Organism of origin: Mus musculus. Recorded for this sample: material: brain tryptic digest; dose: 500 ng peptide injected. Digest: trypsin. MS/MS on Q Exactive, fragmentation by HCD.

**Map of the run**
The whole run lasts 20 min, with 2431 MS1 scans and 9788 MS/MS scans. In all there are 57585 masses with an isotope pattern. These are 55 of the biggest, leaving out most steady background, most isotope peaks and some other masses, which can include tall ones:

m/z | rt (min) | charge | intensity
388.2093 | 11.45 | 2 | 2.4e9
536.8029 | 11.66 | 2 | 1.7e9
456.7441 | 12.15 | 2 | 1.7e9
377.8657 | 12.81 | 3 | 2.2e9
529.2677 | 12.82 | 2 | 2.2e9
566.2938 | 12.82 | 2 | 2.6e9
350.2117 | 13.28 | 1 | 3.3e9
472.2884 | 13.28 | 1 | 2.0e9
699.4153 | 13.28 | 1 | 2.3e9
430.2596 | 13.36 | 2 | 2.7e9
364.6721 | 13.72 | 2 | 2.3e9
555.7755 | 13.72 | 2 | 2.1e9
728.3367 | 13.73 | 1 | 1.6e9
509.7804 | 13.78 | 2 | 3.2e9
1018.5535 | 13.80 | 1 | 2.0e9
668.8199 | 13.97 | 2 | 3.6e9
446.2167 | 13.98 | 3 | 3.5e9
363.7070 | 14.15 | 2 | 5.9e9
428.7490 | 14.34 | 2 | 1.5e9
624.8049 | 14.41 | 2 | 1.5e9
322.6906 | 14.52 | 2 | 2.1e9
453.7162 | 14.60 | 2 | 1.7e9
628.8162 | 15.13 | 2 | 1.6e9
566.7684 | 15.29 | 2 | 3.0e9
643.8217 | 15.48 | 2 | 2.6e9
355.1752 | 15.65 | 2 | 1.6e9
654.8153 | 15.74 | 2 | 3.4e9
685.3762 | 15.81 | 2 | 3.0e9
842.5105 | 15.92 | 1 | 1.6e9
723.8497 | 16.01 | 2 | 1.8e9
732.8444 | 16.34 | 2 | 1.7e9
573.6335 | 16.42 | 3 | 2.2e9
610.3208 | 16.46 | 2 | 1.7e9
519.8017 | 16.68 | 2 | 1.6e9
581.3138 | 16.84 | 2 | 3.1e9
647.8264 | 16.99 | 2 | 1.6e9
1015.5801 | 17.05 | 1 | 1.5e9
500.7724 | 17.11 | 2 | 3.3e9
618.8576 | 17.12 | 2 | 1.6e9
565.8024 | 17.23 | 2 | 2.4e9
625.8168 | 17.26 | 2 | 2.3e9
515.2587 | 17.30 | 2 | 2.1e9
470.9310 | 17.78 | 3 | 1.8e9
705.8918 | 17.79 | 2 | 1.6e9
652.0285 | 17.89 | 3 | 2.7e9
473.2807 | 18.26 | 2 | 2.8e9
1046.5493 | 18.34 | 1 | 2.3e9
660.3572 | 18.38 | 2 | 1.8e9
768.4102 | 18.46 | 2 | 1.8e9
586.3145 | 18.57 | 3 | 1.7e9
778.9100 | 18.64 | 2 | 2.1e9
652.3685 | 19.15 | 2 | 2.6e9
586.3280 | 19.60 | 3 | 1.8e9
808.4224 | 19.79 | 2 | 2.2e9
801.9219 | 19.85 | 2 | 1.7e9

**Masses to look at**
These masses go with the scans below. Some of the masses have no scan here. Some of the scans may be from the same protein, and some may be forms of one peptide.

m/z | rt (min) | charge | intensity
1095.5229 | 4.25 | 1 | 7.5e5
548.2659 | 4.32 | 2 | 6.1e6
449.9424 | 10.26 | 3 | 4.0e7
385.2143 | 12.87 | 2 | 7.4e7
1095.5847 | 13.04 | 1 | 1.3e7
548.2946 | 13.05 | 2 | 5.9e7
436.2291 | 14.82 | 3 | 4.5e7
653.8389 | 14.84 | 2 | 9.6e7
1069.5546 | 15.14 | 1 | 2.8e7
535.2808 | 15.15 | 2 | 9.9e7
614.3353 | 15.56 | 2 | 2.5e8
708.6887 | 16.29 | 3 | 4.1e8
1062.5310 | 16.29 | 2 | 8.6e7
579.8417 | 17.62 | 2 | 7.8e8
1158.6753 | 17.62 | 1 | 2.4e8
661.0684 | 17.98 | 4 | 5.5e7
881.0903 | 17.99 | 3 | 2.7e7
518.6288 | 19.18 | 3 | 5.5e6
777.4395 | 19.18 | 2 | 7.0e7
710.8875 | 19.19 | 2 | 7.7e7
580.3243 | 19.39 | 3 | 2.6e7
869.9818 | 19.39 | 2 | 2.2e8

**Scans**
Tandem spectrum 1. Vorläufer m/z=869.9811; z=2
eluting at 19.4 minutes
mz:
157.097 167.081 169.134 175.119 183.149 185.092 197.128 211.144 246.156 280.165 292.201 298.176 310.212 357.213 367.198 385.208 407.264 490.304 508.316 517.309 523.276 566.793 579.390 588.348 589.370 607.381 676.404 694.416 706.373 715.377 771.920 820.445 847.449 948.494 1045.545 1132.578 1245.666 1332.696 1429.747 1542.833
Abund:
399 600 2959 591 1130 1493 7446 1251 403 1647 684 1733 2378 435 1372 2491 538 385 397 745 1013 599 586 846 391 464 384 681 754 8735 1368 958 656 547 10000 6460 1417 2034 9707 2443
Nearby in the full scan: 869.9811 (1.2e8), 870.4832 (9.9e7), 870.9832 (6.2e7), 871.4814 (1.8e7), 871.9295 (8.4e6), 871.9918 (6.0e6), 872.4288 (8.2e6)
Fragment annotation:
  175.119 y1 +R
  246.156 y2 +A
  517.309 y5 +GTI
  588.348 y6 +A
  847.449 y8 +MQ
  948.494 y9 +T
  1045.545 y10 +P
  523.276 y10(2+)
  1132.578 y11 +S
  566.793 y11(2+)
  1245.666 y12 +L
  1332.696 y13 +S
  1429.747 y14 +P
  715.377 y14(2+)
  1542.833 y15 +L
  771.920 y15(2+)
  820.445 y16(2+) +P
  197.128 b2 +VP
  310.212 b3 +L
  407.264 b4 +P
  607.381 b6 +SL
  694.416 b7 +S
  706.373 y14-H2O(2+)
  292.201 b3-H2O
  589.370 b6-H2O
  676.404 b7-H2O
  169.134 a2
  579.390 a6
  157.097 int. PS-CO
  167.081 int. PS-H2O
  183.149 int. PL-CO
  185.092 int. PS
  211.144 int. PL
  280.165 int. LPS-H2O
  298.176 int. LPS
  385.208 int. PSLS
  508.316 int. PLPSL
Candidates:
  VPLPSLSPTMQAGTIAR, probability 0.99
From: Dihydrolipoyllysine-residue acetyltransferase component of pyruvate dehydrogenase complex, mitochondrial (Dlat, Q8BMF4)

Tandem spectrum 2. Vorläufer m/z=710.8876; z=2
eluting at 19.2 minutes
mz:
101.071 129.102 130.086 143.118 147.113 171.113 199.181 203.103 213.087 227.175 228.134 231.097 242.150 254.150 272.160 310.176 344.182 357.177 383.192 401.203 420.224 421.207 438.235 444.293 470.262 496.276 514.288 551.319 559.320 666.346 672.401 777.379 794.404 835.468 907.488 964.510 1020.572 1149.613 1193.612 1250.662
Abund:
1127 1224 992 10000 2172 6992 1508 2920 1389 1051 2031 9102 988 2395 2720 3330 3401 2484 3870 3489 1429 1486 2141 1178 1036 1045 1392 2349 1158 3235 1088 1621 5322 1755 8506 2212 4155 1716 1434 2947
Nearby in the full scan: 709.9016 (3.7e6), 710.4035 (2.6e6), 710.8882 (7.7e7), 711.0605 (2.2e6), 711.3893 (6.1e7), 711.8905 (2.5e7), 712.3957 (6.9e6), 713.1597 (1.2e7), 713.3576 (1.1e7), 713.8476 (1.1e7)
Fragment annotation:
  147.113 y1 +K
  310.176 y2 +Y
  438.235 y3 +Q
  551.319 y4 +I
  666.346 y5 +D
  794.404 y6 +Q
  907.488 y7 +L
  1020.572 y8 +I
  1149.613 y9 +E
  1250.662 y10 +T
  171.113 b2 +AV
  272.160 b3 +T
  401.203 b4 +E
  514.288 b5 +I
  129.102 y1-H2O
  130.086 y1-NH3
  420.224 y3-H2O
  421.207 y3-NH3
  777.379 y6-NH3
  254.150 b3-H2O
  383.192 b4-H2O
  496.276 b5-H2O
  143.118 a2
  199.181 int. IL-CO
  203.103 int. TE-CO
  213.087 int. TE-H2O
  227.175 int. IL
  231.097 int. TE
  242.150 int. LQ
  344.182 int. TEI
  357.177 int. LQD
  470.262 int. ILQD
  101.071 imm. Q
Candidates:
  AVTEILQDIQYK, probability 0.99
From: Carbonic anhydrase-related protein (Ca8, P28651)

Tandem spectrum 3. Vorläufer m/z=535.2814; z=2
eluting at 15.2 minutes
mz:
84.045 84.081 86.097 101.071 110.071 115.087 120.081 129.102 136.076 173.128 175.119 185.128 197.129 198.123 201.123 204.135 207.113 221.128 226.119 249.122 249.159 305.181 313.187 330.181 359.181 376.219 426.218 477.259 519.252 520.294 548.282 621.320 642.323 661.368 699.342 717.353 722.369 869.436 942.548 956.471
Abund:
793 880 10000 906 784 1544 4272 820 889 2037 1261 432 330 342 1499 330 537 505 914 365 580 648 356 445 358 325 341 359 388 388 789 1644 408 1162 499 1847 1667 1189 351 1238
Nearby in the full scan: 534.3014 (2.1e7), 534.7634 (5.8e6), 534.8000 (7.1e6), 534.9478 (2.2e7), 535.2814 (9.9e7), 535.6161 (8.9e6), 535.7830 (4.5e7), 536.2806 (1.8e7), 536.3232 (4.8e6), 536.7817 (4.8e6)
Fragment annotation:
  204.135 y2 +GK
  305.181 y3 +T
  376.219 y4 +A
  621.320 y7 +GST
  722.369 y8 +T
  869.436 y9 +F
  956.471 y10 +S
  201.123 b2 +IS
  129.102 y1-H2O
  426.218 y9-H2O(2+)
  330.181 b3-H2O
  173.128 a2
  221.128 int. FT-CO
  249.122 int. FT
  84.081 imm. K-NH3
  86.097 imm. L/I
  120.081 imm. F
Candidates:
  ISFTGSTATGK, probability 0.99
From: Succinate-semialdehyde dehydrogenase, mitochondrial (Aldh5a1, Q8BWF0)
Probable second peptide in the scan: APEHIIPQPTQTDR [z=3] - y1 175.119, y4 519.252, b5 548.282, b6 661.368, y6 717.353

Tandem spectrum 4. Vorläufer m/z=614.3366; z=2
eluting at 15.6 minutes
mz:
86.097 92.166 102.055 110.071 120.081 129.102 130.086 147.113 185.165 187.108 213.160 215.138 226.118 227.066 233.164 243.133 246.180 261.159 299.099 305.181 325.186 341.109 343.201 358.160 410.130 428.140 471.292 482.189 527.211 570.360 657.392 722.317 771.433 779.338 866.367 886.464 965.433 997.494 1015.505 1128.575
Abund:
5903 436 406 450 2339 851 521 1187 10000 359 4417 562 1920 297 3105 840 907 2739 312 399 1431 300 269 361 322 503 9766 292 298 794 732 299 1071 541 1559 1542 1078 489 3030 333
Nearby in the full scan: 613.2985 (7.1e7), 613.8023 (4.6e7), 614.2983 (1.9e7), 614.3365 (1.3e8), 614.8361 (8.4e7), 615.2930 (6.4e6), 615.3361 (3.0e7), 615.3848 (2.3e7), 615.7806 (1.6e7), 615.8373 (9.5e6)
Fragment annotation:
  147.113 y1 +K
  246.180 y2 +V
  471.292 y4 +PQ
  570.360 y5 +V
  657.392 y6 +S
  771.433 y7 +N
  886.464 y8 +D
  1015.505 y9 +E
  213.160 b2 +VL
  129.102 y1-H2O
  130.086 y1-NH3
  997.494 y9-H2O
  185.165 a2
  187.108 int. SV
  215.138 int. LE-CO
  226.118 int. PQ
  243.133 int. LE
  325.186 int. VPQ
  358.160 int. LED
  86.097 imm. L/I
  102.055 imm. E
Candidates:
  VLEDNSVPQVK, probability 0.99
From: Pyruvate dehydrogenase E1 component subunit beta, mitochondrial (Pdhb, Q9D051)

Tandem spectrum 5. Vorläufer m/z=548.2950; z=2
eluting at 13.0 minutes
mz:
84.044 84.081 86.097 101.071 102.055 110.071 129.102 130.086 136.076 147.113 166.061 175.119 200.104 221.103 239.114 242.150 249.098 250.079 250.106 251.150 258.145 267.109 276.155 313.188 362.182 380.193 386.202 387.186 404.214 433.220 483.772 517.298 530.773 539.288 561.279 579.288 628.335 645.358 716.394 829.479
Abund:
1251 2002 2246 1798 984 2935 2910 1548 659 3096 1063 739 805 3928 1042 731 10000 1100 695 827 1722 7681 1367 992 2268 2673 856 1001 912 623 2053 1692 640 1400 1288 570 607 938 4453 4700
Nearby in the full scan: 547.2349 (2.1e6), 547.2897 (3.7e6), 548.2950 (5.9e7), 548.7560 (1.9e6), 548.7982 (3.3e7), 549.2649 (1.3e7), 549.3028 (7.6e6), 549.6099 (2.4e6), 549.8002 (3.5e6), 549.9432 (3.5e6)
Fragment annotation:
  147.113 y1 +K
  276.155 y2 +E
  404.214 y3 +Q
  517.298 y4 +L
  645.358 y5 +Q
  716.394 y6 +A
  829.479 y7 +L
  483.772 y8(2+) +H
  267.109 b2 +EH
  380.193 b3 +L
  579.288 b5 +AQ
  129.102 y1-H2O
  130.086 y1-NH3
  258.145 y2-H2O
  386.202 y3-H2O
  387.186 y3-NH3
  628.335 y5-NH3
  249.098 b2-H2O
  362.182 b3-H2O
  433.220 b4-H2O
  561.279 b5-H2O
  102.055 a1
  239.114 a2
  539.288 precursor-H2O(2+)
  200.104 int. AQ
  242.150 int. QL
  251.150 int. HL
  313.188 int. LAQ
  84.044 imm. E-H2O
  84.081 imm. K-NH3
  86.097 imm. L/I
  101.071 imm. Q
  110.071 imm. H
Candidates:
  EHLAQLQEK, probability 0.99
From: Phytanoyl-CoA hydroxylase-interacting protein (Phyhip, Q8K0S0)

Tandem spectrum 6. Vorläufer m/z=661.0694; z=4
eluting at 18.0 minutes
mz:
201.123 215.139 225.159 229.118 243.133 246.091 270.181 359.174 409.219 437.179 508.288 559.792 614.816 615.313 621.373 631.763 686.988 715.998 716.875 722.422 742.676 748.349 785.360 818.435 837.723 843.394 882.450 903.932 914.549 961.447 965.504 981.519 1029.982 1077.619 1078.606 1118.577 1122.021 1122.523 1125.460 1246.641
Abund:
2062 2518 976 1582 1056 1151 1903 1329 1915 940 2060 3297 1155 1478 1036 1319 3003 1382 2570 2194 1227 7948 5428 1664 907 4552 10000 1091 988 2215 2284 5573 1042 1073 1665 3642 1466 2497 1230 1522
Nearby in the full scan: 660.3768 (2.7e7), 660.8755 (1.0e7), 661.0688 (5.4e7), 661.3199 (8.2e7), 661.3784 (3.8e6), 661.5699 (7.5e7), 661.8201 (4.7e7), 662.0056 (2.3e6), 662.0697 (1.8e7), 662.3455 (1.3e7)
Fragment annotation:
  409.219 y3 +SFR
  508.288 y4 +V
  621.373 y5 +I
  722.422 y6 +T
  882.450 y7 +C(+57.02)
  981.519 y8 +V
  1118.577 y9 +H
  559.792 y9(2+)
  1246.641 y10 +Q
  716.875 y12(2+) +SV
  903.932 y15(2+) +DC(+57.02)V
  961.447 y16(2+) +D
  1029.982 y17(2+) +H
  686.988 y17(3+)
  715.998 y18(3+) +S
  1122.021 y19(2+) +P
  748.349 y19(3+)
  843.394 y22(3+) +GVE
  270.181 b3 +LGV
  614.816 y10-H2O(2+)
  615.313 y10-NH3(2+)
  201.123 int. VE-CO
  215.139 int. TI
  229.118 int. VE
  437.179 int. PSHD
  1122.523 y19(2+)+i
Candidates:
  LGVEPSHDDC(+57.02)VSVQHVC(+57.02)TIVSFR, probability 0.99
From: Hexokinase-1 (Hk1, P17710)

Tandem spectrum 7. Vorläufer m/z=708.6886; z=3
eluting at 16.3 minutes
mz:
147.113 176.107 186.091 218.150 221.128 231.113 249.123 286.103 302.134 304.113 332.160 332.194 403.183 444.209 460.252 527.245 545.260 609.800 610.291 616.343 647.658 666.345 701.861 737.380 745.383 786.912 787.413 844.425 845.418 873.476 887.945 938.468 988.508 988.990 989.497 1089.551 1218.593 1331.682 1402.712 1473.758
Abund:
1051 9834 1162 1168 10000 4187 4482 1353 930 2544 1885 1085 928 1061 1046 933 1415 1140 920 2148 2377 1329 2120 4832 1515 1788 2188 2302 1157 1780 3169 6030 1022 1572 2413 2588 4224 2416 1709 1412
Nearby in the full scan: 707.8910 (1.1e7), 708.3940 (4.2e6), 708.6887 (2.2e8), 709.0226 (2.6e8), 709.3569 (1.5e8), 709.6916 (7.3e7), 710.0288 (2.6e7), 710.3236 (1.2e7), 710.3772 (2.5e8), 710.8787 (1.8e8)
Fragment annotation:
  147.113 y1 +K
  218.150 y2 +A
  332.194 y3 +N
  460.252 y4 +Q
  616.343 y6 +GV
  745.383 y7 +E
  873.476 y8 +K
  988.508 y9 +D
  1089.551 y10 +T
  1218.593 y11 +E
  609.800 y11(2+)
  1331.682 y12 +I
  666.345 y12(2+)
  1402.712 y13 +A
  701.861 y13(2+)
  1473.758 y14 +A
  737.380 y14(2+)
  786.912 y15(2+) +V
  844.425 y16(2+) +D
  887.945 y17(2+) +S
  938.468 y18(2+) +T
  988.990 y19(2+) +T
  249.123 b2 +FT
  231.113 b2-H2O
  332.160 b3-H2O
  221.128 a2
  286.103 int. TSD-H2O
  302.134 int. SDV
  304.113 int. TSD
  403.183 int. TSDV
  787.413 y15(2+)+i
  989.497 y19(2+)+i
Candidates:
  FTTSDVAAIETDKEGVQNAK, probability 0.99
From: Hexokinase-1 (Hk1, P17710)

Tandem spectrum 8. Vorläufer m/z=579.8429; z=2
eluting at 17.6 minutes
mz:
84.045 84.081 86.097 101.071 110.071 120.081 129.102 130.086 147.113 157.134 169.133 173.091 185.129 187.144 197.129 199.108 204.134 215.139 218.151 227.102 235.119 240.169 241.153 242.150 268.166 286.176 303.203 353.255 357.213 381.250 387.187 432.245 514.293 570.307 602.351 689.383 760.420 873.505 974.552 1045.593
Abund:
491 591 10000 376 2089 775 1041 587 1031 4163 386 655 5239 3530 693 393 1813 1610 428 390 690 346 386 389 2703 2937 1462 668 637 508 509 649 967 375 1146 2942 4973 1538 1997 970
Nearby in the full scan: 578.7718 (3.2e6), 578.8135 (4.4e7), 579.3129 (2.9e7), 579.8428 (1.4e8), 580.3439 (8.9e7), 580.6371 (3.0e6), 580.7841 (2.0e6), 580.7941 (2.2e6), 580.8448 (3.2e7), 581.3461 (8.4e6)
Fragment annotation:
  147.113 y1 +K
  204.134 y2 +G
  303.203 y3 +V
  432.245 y4 +E
  602.351 y6 +GL
  689.383 y7 +S
  760.420 y8 +A
  873.505 y9 +L
  974.552 y10 +T
  1045.593 y11 +A
  185.129 b2 +IA
  286.176 b3 +T
  129.102 y1-H2O
  130.086 y1-NH3
  514.293 y11-H2O(2+)
  268.166 b3-H2O
  381.250 b4-H2O
  157.134 a2
  173.091 int. AT
  187.144 int. TL-CO
  197.129 int. TL-H2O
  215.139 int. TL
  357.213 int. ATLA
  387.187 int. SGLE
  84.045 imm. E-H2O
  84.081 imm. K-NH3
  86.097 imm. L/I
Candidates:
  IATLASGLEVGK, probability 0.99
From: Sodium/potassium-transporting ATPase subunit alpha-3 (Atp1a3, Q6PIC6)

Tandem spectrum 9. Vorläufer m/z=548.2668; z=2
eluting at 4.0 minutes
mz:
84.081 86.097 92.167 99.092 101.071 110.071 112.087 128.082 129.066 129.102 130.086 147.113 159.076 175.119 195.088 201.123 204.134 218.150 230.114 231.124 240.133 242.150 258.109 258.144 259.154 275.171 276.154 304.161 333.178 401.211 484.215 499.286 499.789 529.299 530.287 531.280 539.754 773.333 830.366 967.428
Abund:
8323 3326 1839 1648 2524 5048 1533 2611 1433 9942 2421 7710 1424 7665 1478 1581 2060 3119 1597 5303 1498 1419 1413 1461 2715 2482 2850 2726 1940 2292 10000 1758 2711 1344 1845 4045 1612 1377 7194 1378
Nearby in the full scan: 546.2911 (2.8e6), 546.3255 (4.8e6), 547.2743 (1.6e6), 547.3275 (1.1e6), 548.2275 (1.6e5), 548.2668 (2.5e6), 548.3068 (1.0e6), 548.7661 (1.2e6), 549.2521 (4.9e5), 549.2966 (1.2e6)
Fragment annotation:
  175.119 y1 +R
  304.161 y2 +E
  773.333 y7
  830.366 y8 +G
  967.428 y9 +H
  484.215 y9(2+)
  530.287 b6-H2O
  539.754 precursor-NH3(2+)
  84.081 imm. K-NH3
  110.071 imm. H
  112.087 imm. R-NH3
Candidates:
  KHGGPADEER, probability 0.90
From: Superoxide dismutase [Cu-Zn] (Sod1, P08228)

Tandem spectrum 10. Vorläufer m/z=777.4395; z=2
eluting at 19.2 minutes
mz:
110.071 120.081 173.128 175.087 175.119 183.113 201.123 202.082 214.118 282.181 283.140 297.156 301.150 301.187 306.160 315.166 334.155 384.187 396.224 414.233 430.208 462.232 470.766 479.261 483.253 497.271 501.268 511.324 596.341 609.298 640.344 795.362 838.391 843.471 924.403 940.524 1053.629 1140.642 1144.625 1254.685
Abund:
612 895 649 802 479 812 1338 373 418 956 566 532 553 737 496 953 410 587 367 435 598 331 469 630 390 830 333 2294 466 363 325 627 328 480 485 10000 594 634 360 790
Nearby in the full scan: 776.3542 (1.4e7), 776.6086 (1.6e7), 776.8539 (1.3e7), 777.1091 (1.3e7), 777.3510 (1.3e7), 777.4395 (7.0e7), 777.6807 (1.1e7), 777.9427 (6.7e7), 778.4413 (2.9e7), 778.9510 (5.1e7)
Fragment annotation:
  301.187 y3 +GPK
  511.324 y5 +PI
  843.471 y8 +GFQ
  940.524 y9 +P
  470.766 y9(2+)
  1140.642 y11 +SL
  1254.685 y12 +N
  201.123 b2 +VT
  414.233 b4 +VN
  501.268 b5 +S
  183.113 b2-H2O
  282.181 b3-H2O
  396.224 b4-H2O
  483.253 b5-H2O
  596.341 b6-H2O
  173.128 a2
  202.082 int. NS
  214.118 int. VN
  283.140 int. VNS-H2O
  297.156 int. TVN-H2O
  301.150 int. VNS
  315.166 int. TVN
  430.208 int. PGFQ
  640.344 int. PGFQPI
  120.081 imm. F
Candidates:
  VTVNSLPGFQPIGPK, probability 0.99
From: Purkinje cell protein 2 (Pcp2, P12660)
Probable second peptide in the scan: AFVHWYVGEGMEEGEFSEAR [z=3] - y1 175.119, y4 462.232, y5 609.298, y7 795.362, y8 924.403

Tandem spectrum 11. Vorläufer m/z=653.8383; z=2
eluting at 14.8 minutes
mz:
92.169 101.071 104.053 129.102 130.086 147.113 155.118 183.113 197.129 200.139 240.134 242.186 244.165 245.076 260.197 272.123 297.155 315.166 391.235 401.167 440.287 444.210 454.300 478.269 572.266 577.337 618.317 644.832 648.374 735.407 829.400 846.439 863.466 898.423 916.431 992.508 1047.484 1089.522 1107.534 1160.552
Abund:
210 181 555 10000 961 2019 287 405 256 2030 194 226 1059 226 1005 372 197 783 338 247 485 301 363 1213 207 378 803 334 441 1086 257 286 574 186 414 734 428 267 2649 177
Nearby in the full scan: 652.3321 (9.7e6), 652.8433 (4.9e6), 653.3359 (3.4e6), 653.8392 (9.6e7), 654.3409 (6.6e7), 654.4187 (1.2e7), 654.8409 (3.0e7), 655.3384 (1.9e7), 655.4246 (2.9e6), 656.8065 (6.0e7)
Fragment annotation:
  147.113 y1 +K
  260.197 y2 +L
  391.235 y3 +M
  478.269 y4 +S
  577.337 y5 +V
  648.374 y6 +A
  735.407 y7 +S
  863.466 y8 +Q
  992.508 y9 +E
  1107.534 y10 +D
  618.317 y11(2+) +K
  200.139 b2 +AK
  315.166 b3 +D
  444.210 b4 +E
  572.266 b5 +Q
  829.400 b8 +SAV
  916.431 b9 +S
  1047.484 b10 +M
  1160.552 b11 +L
  129.102 y1-H2O
  130.086 y1-NH3
  242.186 y2-H2O
  846.439 y8-NH3
  1089.522 y10-H2O
  183.113 b2-NH3
  297.155 b3-H2O
  898.423 b9-H2O
  644.832 precursor-H2O(2+)
  245.076 int. DE
  101.071 imm. Q
  104.053 imm. M
Candidates:
  AKDEQSAVSMLK, probability 0.99
From: Spectrin beta chain, non-erythrocytic 1 (Sptbn1, Q62261)

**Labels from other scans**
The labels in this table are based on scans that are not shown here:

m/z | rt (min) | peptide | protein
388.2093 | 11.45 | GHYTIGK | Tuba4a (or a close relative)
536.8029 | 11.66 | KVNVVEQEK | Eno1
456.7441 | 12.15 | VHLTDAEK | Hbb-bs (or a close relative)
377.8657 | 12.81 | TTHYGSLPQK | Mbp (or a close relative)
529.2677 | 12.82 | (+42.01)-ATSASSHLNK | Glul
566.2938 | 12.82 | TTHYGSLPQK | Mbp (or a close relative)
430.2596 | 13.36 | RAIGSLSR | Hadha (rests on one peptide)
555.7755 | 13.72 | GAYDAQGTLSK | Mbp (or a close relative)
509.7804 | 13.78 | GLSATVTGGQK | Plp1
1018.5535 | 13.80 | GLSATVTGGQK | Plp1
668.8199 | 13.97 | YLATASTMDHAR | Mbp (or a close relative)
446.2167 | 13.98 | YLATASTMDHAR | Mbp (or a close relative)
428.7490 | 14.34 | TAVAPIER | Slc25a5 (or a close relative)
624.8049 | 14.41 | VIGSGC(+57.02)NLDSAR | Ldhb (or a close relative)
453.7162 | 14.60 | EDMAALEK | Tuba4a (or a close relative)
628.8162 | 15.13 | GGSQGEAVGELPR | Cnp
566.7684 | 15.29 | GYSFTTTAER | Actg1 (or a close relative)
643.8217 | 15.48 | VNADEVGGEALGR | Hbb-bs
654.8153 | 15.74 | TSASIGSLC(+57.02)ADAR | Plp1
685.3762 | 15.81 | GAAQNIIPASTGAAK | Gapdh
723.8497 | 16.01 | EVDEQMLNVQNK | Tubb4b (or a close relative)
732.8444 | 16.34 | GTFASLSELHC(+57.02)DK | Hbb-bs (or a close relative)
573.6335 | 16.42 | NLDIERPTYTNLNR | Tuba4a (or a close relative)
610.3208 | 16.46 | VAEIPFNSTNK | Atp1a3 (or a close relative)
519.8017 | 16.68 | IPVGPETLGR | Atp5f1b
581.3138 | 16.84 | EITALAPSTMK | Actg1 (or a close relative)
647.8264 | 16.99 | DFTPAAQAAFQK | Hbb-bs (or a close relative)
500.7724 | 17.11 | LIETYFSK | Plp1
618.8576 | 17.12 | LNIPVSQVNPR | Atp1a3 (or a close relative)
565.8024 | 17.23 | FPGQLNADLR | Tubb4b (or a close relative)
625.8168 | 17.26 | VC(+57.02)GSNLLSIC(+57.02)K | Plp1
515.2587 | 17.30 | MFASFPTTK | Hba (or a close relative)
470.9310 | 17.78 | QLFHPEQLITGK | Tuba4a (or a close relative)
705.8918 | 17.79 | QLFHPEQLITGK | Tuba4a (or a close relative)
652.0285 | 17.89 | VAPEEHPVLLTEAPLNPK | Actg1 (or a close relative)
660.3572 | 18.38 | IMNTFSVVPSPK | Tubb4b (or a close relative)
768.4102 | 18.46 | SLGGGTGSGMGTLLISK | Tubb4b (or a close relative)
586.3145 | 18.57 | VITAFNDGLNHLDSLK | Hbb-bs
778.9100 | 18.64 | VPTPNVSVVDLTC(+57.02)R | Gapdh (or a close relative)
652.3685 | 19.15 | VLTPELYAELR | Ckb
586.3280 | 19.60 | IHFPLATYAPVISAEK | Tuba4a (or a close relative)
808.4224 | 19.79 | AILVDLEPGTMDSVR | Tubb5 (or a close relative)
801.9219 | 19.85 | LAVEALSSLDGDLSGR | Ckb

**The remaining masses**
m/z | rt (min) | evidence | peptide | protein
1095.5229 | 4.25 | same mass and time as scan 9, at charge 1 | KHGGPADEER | Sod1
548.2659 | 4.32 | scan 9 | KHGGPADEER | Sod1
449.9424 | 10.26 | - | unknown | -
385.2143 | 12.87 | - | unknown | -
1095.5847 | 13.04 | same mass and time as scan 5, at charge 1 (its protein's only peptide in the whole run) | EHLAQLQEK | Phyhip (rests on one peptide)
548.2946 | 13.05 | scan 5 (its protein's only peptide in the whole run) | EHLAQLQEK | Phyhip (rests on one peptide)
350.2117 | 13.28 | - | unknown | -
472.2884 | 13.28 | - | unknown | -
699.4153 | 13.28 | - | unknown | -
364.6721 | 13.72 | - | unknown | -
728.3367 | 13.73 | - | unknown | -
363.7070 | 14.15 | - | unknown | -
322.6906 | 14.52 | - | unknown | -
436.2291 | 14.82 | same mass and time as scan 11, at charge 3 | AKDEQSAVSMLK | Sptbn1
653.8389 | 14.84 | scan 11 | AKDEQSAVSMLK | Sptbn1
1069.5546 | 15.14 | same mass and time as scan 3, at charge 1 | ISFTGSTATGK | Aldh5a1
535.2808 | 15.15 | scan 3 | ISFTGSTATGK | Aldh5a1
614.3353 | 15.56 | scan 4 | VLEDNSVPQVK | Pdhb
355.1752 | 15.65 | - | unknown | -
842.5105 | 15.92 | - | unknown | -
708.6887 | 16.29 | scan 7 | FTTSDVAAIETDKEGVQNAK | Hk1
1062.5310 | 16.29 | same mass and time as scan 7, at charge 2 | FTTSDVAAIETDKEGVQNAK | Hk1
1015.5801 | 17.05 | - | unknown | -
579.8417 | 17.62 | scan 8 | IATLASGLEVGK | Atp1a3
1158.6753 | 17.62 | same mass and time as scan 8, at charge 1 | IATLASGLEVGK | Atp1a3
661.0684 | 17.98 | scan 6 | LGVEPSHDDC(+57.02)VSVQHVC(+57.02)TIVSFR | Hk1
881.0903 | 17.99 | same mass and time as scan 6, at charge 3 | LGVEPSHDDC(+57.02)VSVQHVC(+57.02)TIVSFR | Hk1
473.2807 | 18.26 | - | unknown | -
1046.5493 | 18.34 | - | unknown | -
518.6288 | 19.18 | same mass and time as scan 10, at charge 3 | VTVNSLPGFQPIGPK | Pcp2
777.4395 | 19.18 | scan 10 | VTVNSLPGFQPIGPK | Pcp2
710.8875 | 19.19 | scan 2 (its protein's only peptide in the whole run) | AVTEILQDIQYK | Ca8 (rests on one peptide)
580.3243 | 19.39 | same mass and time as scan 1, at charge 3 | VPLPSLSPTMQAGTIAR | Dlat
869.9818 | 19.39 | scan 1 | VPLPSLSPTMQAGTIAR | Dlat

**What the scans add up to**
- Scans 6 and 7: 2 peptides of Hexokinase-1 (Hk1, P17710). These scans cover residues 390-409 and 415-437 of its 974 residues.